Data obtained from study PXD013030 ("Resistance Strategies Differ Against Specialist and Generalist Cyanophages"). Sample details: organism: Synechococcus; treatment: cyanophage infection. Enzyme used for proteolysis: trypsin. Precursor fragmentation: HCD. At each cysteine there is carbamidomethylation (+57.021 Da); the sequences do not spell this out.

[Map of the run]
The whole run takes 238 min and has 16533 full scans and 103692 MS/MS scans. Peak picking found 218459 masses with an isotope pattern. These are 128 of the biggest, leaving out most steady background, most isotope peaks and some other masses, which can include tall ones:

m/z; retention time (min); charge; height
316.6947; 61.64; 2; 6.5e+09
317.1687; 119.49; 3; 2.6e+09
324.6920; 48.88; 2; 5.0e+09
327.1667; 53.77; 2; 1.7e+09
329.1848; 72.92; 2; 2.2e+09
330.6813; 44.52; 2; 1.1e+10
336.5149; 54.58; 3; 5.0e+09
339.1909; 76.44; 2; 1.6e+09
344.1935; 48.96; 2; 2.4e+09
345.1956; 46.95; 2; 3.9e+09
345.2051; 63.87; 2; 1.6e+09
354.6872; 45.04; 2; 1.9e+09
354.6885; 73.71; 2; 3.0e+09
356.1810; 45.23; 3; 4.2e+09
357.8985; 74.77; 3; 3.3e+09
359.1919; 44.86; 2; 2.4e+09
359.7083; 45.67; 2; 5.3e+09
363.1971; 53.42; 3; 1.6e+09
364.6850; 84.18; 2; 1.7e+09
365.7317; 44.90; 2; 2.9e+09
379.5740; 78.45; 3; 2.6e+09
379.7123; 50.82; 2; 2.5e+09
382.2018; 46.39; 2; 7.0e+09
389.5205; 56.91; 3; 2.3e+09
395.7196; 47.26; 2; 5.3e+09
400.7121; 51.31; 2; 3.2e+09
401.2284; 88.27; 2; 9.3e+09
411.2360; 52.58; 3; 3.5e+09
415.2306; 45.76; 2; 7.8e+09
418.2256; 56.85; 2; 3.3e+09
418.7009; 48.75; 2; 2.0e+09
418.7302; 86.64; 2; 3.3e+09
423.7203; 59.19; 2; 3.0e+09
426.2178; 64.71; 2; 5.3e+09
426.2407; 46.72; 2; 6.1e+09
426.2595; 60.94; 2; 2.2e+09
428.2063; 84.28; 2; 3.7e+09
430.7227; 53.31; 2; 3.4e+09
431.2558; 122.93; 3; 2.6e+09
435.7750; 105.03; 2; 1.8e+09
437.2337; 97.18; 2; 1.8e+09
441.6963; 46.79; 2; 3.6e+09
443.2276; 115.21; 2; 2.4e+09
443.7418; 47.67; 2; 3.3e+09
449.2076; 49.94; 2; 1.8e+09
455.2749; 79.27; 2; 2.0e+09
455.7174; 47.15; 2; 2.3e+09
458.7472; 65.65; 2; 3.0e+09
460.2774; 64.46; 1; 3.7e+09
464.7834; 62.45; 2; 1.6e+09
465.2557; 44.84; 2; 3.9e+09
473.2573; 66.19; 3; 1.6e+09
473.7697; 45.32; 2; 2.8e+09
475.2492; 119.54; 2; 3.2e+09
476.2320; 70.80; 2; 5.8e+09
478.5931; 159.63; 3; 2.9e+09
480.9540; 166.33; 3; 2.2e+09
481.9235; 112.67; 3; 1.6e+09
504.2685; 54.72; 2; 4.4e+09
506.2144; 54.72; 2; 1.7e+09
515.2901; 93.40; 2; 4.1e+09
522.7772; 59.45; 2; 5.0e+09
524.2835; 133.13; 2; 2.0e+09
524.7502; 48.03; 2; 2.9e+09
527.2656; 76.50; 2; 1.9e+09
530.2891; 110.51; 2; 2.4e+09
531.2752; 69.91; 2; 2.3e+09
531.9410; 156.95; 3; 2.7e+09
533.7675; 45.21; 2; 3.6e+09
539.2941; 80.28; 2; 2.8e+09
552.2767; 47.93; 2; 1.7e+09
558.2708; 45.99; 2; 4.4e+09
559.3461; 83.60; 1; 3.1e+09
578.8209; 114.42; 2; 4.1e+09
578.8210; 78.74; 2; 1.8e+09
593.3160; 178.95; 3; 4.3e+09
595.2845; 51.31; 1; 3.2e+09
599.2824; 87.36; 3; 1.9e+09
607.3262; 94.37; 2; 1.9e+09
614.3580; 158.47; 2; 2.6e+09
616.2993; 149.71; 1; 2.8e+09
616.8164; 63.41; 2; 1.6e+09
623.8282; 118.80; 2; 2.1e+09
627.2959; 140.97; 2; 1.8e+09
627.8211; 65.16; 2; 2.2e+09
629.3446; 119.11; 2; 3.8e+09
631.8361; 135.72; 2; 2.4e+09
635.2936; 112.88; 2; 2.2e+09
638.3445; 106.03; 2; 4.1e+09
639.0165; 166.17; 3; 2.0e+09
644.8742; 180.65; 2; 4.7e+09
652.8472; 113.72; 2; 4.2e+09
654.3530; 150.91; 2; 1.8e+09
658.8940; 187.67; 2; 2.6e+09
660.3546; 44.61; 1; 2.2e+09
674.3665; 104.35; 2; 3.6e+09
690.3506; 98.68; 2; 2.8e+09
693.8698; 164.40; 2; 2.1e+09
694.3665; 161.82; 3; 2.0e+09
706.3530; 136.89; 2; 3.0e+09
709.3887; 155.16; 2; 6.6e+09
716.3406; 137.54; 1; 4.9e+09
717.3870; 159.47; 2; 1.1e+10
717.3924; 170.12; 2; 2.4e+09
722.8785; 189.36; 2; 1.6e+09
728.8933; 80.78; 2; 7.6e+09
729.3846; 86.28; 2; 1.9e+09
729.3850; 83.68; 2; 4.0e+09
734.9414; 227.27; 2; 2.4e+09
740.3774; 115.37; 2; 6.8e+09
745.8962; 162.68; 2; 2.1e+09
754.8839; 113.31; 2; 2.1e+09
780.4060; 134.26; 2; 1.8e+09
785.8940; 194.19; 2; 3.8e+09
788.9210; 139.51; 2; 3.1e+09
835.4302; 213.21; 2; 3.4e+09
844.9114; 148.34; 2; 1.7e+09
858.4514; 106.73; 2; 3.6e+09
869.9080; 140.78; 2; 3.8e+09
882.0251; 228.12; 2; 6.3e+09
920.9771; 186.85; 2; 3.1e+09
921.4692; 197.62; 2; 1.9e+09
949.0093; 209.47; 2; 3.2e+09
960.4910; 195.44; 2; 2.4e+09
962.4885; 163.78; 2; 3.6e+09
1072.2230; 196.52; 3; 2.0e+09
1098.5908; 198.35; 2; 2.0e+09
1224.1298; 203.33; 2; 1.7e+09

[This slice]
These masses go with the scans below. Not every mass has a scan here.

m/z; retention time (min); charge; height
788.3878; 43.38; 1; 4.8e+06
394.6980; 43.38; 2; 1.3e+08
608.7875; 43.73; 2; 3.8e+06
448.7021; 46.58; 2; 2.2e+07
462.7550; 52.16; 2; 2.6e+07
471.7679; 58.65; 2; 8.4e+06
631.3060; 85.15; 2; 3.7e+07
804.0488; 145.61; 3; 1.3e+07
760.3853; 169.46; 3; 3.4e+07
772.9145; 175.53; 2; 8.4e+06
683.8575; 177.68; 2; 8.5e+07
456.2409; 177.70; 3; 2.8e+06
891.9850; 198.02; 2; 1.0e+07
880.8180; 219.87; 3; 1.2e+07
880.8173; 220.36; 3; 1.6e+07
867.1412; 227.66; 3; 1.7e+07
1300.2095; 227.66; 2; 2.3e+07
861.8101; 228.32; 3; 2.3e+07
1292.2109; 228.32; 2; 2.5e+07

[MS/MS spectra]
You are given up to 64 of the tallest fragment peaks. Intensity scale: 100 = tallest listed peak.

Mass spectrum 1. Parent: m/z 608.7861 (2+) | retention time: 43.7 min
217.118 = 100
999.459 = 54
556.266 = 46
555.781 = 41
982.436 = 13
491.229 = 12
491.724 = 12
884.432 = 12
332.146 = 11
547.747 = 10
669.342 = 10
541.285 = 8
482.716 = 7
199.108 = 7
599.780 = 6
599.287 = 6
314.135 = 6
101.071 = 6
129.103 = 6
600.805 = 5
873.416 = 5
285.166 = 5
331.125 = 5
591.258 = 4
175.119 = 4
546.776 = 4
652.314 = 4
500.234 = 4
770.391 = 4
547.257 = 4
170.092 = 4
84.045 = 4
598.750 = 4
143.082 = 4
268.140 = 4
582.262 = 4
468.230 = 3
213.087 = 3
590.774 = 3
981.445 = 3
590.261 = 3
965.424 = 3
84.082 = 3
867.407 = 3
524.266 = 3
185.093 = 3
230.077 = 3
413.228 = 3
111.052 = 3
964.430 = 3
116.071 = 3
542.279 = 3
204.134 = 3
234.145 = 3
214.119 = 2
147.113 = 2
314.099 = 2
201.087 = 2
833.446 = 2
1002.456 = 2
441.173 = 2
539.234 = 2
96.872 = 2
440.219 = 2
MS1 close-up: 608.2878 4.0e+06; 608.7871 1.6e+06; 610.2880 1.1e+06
Call: QRQQQTNDPT isolated at M+1
ID confidence: 90%
Peaks accounted for:
imm(Q-NH3) 84.045
a1 101.071
int. DP-CO 185.093
y2-H2O 199.108
int. DP 213.087
y2 217.118
int. ND 230.077
b2-NH3 268.140
b2 285.166
y3-H2O 314.135
int. TND 331.125
y3 332.146
b3 413.228
b8-H2O^2 491.229
b8-NH3^2 491.724
b8^2 500.234
b4 541.285
precursor-H2O^2 599.287
precursor-NH3^2 599.780
b5-NH3 652.314
b5 669.342
b6 770.391
b7-NH3 867.407
b7 884.432
b8-H2O 981.445
b8-NH3 982.436
b8 999.459

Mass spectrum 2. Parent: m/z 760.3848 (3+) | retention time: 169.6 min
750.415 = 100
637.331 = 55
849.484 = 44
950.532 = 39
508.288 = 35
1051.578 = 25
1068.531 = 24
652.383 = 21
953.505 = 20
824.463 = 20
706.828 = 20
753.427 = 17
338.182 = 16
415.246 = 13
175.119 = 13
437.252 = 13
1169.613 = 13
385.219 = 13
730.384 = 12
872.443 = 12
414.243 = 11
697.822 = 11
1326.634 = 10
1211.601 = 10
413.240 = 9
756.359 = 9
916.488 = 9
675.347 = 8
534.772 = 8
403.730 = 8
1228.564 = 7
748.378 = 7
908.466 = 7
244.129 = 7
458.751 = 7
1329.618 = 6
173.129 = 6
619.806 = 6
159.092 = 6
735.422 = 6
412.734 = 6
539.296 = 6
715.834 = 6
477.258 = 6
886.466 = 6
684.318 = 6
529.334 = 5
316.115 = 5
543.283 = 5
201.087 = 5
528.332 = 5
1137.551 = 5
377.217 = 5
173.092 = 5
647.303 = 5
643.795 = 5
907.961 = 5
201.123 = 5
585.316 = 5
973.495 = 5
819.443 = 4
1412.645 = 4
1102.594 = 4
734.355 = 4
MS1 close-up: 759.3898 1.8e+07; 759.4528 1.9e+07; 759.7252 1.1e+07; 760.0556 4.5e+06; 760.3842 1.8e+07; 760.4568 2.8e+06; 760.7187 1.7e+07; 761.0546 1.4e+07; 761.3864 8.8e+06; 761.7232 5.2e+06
Call: LRDPGLTAEDCTTVLEAVYR
ID confidence: 99%
Peaks accounted for:
int. TA 173.092
int. TV-CO 173.129
y1 175.119
int. AE 201.087
int. TV 201.123
int. AED 316.115
y2 338.182
b7^2 377.217
b3 385.219
b8-H2O^2 403.730
b8^2 412.734
int. VLEA 413.240
y3 437.252
b9^2 477.258
y4 508.288
b10^2 534.772
b5 539.296
y5 637.331
b6 652.383
b13-H2O^2 706.828
b13^2 715.834
b7-H2O 735.422
y6 750.415
b7 753.427
b14-H2O^2 756.359
b8 824.463
y7 849.484
y8 950.532
b9 953.505
y9 1051.578
b10 1068.531
y10 1211.601
b11 1228.564
y11 1326.634
b12 1329.618
b13-H2O 1412.645

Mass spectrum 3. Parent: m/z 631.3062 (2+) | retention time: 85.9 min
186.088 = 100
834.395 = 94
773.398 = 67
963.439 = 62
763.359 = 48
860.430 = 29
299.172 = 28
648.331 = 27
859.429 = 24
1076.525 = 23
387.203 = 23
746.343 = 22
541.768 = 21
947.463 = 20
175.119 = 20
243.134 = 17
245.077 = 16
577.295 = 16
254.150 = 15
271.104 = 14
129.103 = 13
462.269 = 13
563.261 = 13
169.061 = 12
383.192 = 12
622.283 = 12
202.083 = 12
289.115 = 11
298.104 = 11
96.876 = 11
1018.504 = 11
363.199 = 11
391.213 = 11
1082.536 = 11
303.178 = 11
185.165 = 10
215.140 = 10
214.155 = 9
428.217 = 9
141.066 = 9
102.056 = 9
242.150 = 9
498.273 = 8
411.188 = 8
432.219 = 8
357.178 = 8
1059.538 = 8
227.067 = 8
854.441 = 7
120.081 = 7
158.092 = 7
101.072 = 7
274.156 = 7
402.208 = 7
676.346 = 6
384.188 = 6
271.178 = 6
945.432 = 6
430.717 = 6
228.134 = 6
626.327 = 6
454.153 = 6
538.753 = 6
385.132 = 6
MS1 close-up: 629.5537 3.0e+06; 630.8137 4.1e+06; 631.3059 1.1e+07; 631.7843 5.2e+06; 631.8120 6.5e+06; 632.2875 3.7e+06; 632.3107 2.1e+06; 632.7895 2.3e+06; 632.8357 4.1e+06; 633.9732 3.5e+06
Call: ANLEADADVTSR
ID confidence: 99%
Peaks accounted for:
imm(E) 102.056
a2 158.092
b2-NH3 169.061
y1 175.119
b2 186.088
int. LE-CO 215.140
int. NL 228.134
int. LE 243.134
a3 271.178
b3 299.172
int. NLE 357.178
y3 363.199
b4-NH3 411.188
b4 428.217
y4 462.269
y5 577.295
y6 648.331
y7 763.359
y8 834.395
y9-H2O 945.432
y9 963.439
y10 1076.525

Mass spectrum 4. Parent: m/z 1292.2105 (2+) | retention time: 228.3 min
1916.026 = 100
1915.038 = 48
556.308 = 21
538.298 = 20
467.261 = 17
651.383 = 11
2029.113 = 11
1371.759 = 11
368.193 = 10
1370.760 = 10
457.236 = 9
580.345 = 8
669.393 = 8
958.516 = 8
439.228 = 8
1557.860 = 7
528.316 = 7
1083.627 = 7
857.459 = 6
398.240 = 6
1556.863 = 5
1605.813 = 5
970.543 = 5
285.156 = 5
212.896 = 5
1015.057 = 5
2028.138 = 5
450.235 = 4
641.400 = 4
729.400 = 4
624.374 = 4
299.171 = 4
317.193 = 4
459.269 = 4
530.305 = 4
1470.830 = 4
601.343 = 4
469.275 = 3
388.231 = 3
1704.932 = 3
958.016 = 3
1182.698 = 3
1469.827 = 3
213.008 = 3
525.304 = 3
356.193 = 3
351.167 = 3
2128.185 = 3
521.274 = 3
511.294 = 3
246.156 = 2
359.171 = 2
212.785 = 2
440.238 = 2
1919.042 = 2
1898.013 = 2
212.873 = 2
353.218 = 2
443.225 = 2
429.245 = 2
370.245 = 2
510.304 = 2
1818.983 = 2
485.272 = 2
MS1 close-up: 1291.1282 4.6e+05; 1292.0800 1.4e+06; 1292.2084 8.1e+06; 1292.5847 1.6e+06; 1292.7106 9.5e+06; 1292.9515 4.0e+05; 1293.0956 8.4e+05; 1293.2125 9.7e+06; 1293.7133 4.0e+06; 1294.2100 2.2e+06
Call: ASIGGAVIPNFSVGMVLLQQAAAAAAR
ID confidence: 99%
Peaks accounted for:
y2 246.156
int. GGAV 285.156
int. IGGA 299.171
y3 317.193
int. PNF 359.171
b5-H2O 368.193
y4 388.231
a6 429.245
b6-H2O 439.228
b6 457.236
y5 459.269
a7 528.316
y6 530.305
b7-H2O 538.298
b7 556.308
y7 601.343
a8 641.400
b8-H2O 651.383
b8 669.393
y8 729.400
y9 857.459
y19^2 958.016
y10 970.543
y11 1083.627
y12 1182.698
y14 1370.760
y14 iso1 1371.759
y15 1469.827
y15 iso1 1470.830
y16 1556.863
y16 iso1 1557.860
y19 1915.038
y19 iso1 1916.026

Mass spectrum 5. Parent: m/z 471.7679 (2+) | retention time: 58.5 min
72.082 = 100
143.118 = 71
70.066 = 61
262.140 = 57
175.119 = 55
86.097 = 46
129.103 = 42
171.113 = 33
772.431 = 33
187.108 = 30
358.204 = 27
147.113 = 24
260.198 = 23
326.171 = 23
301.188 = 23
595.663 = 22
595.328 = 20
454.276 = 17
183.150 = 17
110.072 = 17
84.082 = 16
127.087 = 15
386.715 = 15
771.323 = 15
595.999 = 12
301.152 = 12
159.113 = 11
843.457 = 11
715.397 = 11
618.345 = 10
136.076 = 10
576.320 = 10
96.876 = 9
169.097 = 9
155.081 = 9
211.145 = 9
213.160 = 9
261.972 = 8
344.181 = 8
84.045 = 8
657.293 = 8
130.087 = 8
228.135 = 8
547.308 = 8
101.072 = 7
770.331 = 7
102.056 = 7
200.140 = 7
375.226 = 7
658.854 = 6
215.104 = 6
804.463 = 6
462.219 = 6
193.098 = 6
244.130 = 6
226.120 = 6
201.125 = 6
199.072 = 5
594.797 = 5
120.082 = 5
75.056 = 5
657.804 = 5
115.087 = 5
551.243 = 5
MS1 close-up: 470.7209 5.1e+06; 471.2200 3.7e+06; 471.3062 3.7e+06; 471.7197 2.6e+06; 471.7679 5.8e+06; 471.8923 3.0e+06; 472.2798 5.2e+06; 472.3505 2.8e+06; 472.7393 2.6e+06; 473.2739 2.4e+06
Call: VAGPAEVTAK
ID confidence: 99%
Peaks accounted for:
imm(P) 70.066
imm(V) 72.082
imm(E-H2O) 84.045
imm(K-NH3) 84.082
imm(E) 102.056
int. GP-CO 127.087
y1-H2O 129.103
y1-NH3 130.087
a2 143.118
y1 147.113
int. GP 155.081
int. PA 169.097
b2 171.113
a3 200.140
y2-NH3 201.125
int. AGP 226.120
b3 228.135
y3-H2O 301.188
y7^2 358.204
y8^2 386.715
y5 547.308
y6 618.345
y7 715.397
y9 843.457

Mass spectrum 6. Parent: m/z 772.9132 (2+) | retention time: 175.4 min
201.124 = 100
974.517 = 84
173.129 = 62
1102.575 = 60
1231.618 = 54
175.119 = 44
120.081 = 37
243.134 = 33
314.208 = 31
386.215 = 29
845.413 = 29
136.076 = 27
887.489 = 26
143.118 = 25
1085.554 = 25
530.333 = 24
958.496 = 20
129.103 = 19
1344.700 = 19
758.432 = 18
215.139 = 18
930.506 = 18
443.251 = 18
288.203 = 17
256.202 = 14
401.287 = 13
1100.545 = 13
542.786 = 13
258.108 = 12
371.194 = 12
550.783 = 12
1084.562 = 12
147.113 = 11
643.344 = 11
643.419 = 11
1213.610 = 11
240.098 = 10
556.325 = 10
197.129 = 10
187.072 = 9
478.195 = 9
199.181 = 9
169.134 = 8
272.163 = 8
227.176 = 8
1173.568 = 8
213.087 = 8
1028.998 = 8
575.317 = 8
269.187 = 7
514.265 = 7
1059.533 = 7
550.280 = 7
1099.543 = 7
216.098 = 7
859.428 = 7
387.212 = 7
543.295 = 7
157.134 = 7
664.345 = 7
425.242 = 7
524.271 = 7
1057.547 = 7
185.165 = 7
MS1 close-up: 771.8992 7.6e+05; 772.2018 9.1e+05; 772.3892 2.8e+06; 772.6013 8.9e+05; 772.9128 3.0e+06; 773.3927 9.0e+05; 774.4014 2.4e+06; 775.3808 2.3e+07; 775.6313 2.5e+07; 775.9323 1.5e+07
Call: SLLEQSEDIEILR
ID confidence: 99%
Peaks accounted for:
a2 173.129
y1 175.119
int. LL-CO 199.181
b2 201.124
int. LE-CO 215.139
int. QS 216.098
int. LL 227.176
int. EQ-H2O 240.098
int. LE 243.134
int. EQ 258.108
y2 288.203
b3 314.208
int. LEQ 371.194
y3 401.287
b4-H2O 425.242
b4 443.251
y4 530.333
y9-H2O^2 542.786
y5 643.419
y11-NH3^2 664.345
y7 887.489
y8 974.517
y9-H2O 1084.562
y9-NH3 1085.554
y9 1102.575
y10-H2O 1213.610
y10 1231.618
y11 1344.700

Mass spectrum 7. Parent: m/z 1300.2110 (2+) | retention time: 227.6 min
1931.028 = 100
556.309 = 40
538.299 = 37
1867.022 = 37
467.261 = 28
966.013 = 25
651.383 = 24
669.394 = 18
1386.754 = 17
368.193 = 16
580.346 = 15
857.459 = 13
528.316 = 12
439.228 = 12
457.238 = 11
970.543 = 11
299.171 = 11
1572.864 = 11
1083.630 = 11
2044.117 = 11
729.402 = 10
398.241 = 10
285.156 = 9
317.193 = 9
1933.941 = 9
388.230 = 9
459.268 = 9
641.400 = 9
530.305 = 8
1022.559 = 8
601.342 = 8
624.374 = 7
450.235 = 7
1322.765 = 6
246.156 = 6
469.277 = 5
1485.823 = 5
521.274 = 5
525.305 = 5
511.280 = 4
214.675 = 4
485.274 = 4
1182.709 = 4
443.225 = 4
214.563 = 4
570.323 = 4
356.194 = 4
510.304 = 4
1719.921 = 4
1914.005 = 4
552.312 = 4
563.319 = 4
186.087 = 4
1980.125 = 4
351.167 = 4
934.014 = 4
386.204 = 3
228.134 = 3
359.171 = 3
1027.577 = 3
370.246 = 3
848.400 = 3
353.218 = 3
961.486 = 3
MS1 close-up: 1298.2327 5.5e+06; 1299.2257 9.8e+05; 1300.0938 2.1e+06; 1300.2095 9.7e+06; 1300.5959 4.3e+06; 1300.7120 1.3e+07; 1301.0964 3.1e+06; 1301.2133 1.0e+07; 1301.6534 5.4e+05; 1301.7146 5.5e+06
Against scan 4, this peptide measures about 16.00 Da heavier. Shared peaks include that scan's y4, y5, y6, y7, y8, y9, y10 and y11. Shifted by that mass, divided by the ion's charge: that scan's y14 to 1386.754, y15 to 1485.823, y16 to 1572.864, y19 to 1931.028, y19^2 to 966.013.
Call: ASIGGAVIPNFSVGM(ox)VLLQQAAAAAAR
ID confidence: 99%
Peaks accounted for:
int. GGA 186.087
int. IGG 228.134
y2 246.156
int. GGAV 285.156
int. IGGA 299.171
y3 317.193
int. PNF 359.171
b5-H2O 368.193
b5 386.204
y4 388.230
b6-H2O 439.228
b6 457.238
y5 459.268
a7 528.316
y6 530.305
b7-H2O 538.299
b7 556.309
y7 601.342
a8 641.400
b8-H2O 651.383
b8 669.394
y8 729.402
y9 857.459
y19-CH4SO^2 934.014
y19^2 966.013
y10 970.543
y20^2 1022.559
y11 1083.630
y14 1386.754
y15 1485.823
y16 1572.864
y17 1719.921
y19-CH4SO 1867.022
y19-NH3 1914.005
y19 1931.028
y20 2044.117

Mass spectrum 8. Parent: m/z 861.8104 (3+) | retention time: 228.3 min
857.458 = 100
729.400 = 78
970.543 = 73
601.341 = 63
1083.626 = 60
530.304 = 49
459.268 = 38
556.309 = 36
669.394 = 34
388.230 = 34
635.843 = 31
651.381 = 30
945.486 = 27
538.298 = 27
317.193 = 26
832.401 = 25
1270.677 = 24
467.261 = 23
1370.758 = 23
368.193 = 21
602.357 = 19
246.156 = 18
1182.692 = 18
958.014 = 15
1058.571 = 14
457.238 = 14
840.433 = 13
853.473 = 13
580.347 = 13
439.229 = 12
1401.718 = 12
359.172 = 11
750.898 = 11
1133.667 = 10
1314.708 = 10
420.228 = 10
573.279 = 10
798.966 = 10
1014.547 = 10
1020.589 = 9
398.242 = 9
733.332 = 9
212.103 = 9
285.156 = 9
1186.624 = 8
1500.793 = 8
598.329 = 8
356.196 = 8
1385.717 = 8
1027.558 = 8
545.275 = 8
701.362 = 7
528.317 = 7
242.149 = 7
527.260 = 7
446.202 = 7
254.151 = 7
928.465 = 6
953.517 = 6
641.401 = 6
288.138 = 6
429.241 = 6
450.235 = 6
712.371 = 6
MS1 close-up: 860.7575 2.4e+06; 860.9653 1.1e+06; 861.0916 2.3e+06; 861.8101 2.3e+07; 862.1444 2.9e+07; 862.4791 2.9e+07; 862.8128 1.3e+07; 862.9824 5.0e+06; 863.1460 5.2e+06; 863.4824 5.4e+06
Same neutral mass as scan 4, at another charge and at about the same time. The peaks in common include scan 4's y7, y8, y9, y10, y11, y12, y14 and y19^2.
Call: ASIGGAVIPNFSVGMVLLQQAAAAAAR
ID confidence: 99%
Peaks accounted for:
int. PN 212.103
int. LQ 242.149
y2 246.156
b3-H2O 254.151
int. GGAV 285.156
int. VGM 288.138
y3 317.193
int. PNF 359.172
b5-H2O 368.193
y4 388.230
b6-H2O 439.229
int. PNFS 446.202
b6 457.238
y5 459.268
a7 528.317
y6 530.304
b7-H2O 538.298
int. PNFSV 545.275
b7 556.309
y7 601.341
a8 641.401
b8-H2O 651.381
b8 669.394
y8-NH3 712.371
y8 729.400
y9-NH3 840.433
y9 857.458
y10-NH3 953.517
y19^2 958.014
y10 970.543
y20^2 1014.547
b11 1027.558
y11 1083.626
y12 1182.692
b14 1270.677
y14 1370.758
b15 1401.718
b16 1500.793

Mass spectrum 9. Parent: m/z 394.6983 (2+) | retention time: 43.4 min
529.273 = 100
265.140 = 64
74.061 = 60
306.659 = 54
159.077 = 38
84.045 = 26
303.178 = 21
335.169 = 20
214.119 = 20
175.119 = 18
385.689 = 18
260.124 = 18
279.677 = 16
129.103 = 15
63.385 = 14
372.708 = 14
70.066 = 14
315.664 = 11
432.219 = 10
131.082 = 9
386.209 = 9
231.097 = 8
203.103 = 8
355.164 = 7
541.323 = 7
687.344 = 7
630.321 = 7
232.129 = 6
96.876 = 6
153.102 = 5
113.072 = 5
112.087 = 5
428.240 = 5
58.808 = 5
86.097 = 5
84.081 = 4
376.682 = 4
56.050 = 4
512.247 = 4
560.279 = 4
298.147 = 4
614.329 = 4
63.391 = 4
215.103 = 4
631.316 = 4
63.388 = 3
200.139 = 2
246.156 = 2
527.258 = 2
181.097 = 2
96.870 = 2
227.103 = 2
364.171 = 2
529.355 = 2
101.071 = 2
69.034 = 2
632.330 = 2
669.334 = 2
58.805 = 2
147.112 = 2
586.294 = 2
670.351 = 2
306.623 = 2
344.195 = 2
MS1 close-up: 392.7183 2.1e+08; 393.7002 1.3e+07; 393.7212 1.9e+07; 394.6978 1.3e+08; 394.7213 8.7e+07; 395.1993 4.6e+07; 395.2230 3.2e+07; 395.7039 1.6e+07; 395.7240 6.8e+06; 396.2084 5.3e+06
Call: TGTPEQR
ID confidence: 99%
Peaks accounted for:
imm(P) 70.066
a1 74.061
imm(E-H2O) 84.045
imm(Q) 101.071
imm(R-NH3) 112.087
a2 131.082
b2 159.077
y1 175.119
int. PE 227.103
a3 232.129
b3 260.124
y4^2 265.140
y2 303.178
y5-H2O^2 306.659
y5^2 315.664
y6-H2O^2 335.169
int. PEQ 355.164
precursor-H2O^2 385.689
y3 432.219
y4-NH3 512.247
y4 529.273
y5 630.321
y6-H2O 669.334
y6 687.344

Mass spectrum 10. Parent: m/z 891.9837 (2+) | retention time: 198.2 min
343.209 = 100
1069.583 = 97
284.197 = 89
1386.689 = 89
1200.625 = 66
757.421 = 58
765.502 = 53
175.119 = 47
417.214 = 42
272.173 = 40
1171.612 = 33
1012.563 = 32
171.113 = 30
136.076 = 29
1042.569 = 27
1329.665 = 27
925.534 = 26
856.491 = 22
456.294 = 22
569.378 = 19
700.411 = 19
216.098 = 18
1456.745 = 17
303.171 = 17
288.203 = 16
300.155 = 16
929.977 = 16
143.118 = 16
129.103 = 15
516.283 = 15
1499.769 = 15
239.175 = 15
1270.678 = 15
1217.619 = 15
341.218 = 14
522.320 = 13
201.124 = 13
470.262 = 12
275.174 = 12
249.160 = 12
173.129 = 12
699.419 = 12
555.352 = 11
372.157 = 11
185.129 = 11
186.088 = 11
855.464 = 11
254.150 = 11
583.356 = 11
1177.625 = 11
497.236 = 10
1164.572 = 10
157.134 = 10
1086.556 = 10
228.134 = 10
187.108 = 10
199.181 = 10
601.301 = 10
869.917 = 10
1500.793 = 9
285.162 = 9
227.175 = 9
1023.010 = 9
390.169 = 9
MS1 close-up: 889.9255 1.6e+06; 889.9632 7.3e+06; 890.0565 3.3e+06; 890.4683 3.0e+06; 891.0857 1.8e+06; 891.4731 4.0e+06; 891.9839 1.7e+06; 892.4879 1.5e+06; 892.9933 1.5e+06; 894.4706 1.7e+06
Call: GLLLGEMGSCPVLIAPR
ID confidence: 99%
Peaks accounted for:
a2 143.118
int. IA-CO 157.134
b2 171.113
y1 175.119
int. IA 185.129
int. LL-CO 199.181
int. LL 227.175
y2 272.173
b3 284.197
int. LGE 300.155
y3 343.209
y4 456.294
y5 569.378
y7 765.502
y8 925.534
y9 1012.563
y10 1069.583
y11 1200.625
y12 1329.665
y13 1386.689
y14 1499.769

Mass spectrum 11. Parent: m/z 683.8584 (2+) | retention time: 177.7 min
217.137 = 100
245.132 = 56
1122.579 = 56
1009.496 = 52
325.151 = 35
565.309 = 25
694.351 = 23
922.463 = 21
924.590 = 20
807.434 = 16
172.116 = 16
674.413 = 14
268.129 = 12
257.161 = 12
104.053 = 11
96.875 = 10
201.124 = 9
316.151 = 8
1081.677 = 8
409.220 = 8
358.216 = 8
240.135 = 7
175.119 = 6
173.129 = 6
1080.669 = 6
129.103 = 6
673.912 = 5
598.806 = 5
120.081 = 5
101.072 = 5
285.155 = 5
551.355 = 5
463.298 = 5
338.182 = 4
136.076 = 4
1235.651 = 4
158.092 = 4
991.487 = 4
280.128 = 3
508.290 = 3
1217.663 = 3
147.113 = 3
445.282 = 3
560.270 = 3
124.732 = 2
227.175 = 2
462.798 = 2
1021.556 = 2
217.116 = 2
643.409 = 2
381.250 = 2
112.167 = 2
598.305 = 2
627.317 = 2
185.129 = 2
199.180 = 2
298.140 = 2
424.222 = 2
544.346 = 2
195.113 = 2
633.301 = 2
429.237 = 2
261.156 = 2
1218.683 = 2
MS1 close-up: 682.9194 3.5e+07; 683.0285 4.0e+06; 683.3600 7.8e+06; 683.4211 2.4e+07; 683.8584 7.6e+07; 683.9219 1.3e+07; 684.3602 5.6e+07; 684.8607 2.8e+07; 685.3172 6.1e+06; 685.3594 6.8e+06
Call: MILSDLEGVAYR
ID confidence: 99%
Peaks accounted for:
imm(M) 104.053
imm(Y) 136.076
y1-NH3 158.092
int. LS-CO 173.129
y1 175.119
int. IL-CO 199.180
int. LS 201.124
a2 217.137
int. IL 227.175
b2 245.132
int. LSD-H2O 298.140
int. LSD 316.151
y2 338.182
b3 358.216
y3 409.220
int. ILSD 429.237
y4 508.290
b5 560.270
y5 565.309
y6 694.351
y7 807.434
y8 922.463
y9-H2O 991.487
y9 1009.496
y10 1122.579
y11-H2O 1217.663

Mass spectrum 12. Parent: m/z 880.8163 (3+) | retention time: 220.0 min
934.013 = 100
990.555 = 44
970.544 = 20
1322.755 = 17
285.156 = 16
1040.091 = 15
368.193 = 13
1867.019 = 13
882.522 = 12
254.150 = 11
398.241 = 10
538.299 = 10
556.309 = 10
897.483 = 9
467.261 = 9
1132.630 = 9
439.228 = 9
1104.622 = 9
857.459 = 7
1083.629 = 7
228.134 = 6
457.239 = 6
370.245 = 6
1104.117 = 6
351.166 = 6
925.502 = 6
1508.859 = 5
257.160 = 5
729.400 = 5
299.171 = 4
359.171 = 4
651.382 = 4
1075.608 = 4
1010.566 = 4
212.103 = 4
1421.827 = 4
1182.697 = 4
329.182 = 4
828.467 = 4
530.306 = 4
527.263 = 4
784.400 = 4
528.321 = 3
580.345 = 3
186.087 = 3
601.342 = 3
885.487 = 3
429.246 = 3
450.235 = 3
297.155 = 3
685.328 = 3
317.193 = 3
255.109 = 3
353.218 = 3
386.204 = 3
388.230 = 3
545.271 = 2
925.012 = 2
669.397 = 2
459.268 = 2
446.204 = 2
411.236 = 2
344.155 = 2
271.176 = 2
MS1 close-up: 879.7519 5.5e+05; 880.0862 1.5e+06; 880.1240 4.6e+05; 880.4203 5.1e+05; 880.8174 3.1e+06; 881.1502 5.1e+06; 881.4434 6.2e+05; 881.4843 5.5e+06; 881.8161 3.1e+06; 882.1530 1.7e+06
Call: unknown

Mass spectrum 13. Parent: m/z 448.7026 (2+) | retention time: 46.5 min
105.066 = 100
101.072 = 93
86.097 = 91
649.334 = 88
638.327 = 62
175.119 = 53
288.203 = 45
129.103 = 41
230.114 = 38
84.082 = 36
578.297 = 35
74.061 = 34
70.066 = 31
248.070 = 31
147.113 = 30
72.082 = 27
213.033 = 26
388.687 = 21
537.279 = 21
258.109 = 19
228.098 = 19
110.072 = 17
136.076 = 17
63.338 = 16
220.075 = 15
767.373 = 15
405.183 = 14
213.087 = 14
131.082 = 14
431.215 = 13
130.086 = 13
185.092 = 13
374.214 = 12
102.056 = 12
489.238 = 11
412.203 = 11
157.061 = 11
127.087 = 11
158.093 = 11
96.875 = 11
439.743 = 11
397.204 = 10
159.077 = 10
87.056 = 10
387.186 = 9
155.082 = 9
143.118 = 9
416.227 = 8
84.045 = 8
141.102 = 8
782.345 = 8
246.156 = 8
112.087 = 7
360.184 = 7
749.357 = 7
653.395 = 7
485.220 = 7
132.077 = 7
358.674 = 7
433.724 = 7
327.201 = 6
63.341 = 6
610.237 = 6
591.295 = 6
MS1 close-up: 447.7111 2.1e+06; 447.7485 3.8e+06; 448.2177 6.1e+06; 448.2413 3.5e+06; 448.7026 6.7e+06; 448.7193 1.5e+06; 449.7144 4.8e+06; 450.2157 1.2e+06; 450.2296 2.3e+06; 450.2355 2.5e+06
Call: SCAGCTIK
ID confidence: 98%
Peaks accounted for:
imm(T) 74.061
imm(K-NH3) 84.082
imm(L/I) 86.097
y1-H2O 129.103
y1-NH3 130.086
y1 147.113
a2 220.075
b2 248.070
y7^2 405.183
y5 578.297
y6 649.334

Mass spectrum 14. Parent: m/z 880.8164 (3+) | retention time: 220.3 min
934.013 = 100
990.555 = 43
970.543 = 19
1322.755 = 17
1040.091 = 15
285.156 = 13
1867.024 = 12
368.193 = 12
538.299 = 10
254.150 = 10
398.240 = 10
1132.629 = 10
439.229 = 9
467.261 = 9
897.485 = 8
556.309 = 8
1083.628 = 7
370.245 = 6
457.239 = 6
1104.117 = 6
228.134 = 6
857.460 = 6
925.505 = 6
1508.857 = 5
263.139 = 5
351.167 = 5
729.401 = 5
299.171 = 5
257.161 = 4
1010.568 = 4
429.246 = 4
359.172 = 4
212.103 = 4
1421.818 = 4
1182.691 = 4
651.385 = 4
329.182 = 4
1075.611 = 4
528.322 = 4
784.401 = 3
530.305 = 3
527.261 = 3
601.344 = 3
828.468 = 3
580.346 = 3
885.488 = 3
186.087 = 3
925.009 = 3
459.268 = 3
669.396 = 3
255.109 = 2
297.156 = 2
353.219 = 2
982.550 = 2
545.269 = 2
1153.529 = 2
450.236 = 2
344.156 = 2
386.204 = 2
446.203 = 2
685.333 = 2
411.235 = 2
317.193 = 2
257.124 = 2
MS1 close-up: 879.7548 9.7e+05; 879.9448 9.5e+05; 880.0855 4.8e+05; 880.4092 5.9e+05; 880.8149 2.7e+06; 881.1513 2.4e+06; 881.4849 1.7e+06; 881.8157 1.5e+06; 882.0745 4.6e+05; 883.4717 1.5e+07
Call: unknown

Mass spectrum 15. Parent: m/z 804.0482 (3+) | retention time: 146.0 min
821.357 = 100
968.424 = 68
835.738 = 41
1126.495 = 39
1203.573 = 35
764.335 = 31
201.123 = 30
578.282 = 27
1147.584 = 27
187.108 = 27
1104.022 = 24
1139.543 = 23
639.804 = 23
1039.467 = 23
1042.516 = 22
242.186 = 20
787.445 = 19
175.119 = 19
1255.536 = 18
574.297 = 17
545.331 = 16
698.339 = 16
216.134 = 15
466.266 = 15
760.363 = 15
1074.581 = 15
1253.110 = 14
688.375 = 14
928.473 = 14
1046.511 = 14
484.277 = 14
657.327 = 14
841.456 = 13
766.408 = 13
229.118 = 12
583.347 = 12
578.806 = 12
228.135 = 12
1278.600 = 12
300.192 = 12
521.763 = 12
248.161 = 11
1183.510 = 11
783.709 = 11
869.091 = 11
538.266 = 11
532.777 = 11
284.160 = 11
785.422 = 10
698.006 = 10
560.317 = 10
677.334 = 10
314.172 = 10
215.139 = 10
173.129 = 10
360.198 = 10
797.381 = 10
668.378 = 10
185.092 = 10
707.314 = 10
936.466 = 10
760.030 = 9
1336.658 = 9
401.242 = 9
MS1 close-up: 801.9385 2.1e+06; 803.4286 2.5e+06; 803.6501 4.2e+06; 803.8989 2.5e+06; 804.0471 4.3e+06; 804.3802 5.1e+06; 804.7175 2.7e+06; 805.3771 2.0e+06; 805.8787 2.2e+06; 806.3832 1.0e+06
Call: DLSKPSTQANLESAFGGESMANR
ID confidence: 99%
Peaks accounted for:
y1 175.119
int. PS 185.092
a2 201.123
int. SK 216.134
int. NL 228.135
b2 229.118
y3 360.198
b10^2 521.763
b13-H2O^2 677.334
y6 707.314
y7 764.335
y8 821.357
b9 928.473
y9 968.424
y10 1039.467
b10 1042.516
y11 1126.495
y22-NH3^2 1139.543
y12 1255.536

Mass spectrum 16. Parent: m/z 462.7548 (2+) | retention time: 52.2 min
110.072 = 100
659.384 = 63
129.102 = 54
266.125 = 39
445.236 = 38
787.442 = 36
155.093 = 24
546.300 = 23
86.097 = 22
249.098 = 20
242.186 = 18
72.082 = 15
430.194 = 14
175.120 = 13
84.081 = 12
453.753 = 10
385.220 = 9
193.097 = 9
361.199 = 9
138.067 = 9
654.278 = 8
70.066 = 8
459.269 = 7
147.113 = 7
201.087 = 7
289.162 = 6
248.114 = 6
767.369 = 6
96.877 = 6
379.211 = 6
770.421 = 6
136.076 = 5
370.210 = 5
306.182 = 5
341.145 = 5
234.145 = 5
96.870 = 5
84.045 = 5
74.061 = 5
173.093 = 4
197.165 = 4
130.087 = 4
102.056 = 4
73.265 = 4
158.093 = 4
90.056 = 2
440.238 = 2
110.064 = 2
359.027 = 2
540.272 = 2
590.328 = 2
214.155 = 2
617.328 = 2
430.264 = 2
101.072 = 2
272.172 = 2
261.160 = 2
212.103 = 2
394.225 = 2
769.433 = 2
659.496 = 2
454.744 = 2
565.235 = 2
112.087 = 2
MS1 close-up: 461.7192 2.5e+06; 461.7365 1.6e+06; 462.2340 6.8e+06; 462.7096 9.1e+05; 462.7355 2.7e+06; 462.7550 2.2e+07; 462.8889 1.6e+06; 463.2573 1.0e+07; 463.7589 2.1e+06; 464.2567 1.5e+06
Call: HQLSGIGGR
ID confidence: 99%
Peaks accounted for:
imm(Q-NH3) 84.045
imm(L/I) 86.097
imm(Q) 101.072
imm(H) 110.072
imm(R-NH3) 112.087
y1-NH3 158.093
y1 175.120
b2-H2O 248.114
b2-NH3 249.098
b2 266.125
y3 289.162
b3-H2O 361.199
b3 379.211
y4-NH3 385.220
y8^2 394.225
precursor-H2O^2 453.753
y5 459.269
y6 546.300
y7 659.384
y8-H2O 769.433
y8-NH3 770.421
y8 787.442

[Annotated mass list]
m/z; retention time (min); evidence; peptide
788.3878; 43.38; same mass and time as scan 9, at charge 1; TGTPEQR
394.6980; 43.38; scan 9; TGTPEQR
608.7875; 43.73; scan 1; QRQQQTNDPT isolated at M+1
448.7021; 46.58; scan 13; SCAGCTIK
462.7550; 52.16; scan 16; HQLSGIGGR
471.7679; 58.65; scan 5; VAGPAEVTAK
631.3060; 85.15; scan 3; ANLEADADVTSR
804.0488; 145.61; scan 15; DLSKPSTQANLESAFGGESMANR
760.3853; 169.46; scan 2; LRDPGLTAEDCTTVLEAVYR
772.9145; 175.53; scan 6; SLLEQSEDIEILR
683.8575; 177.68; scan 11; MILSDLEGVAYR
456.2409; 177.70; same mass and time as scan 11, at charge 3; MILSDLEGVAYR
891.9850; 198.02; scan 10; GLLLGEMGSCPVLIAPR
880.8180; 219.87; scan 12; unlabelled
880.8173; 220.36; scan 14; unlabelled
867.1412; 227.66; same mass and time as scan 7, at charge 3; ASIGGAVIPNFSVGM(ox)VLLQQAAAAAAR
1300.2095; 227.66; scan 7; ASIGGAVIPNFSVGM(ox)VLLQQAAAAAAR
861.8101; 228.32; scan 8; ASIGGAVIPNFSVGMVLLQQAAAAAAR
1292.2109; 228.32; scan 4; ASIGGAVIPNFSVGMVLLQQAAAAAAR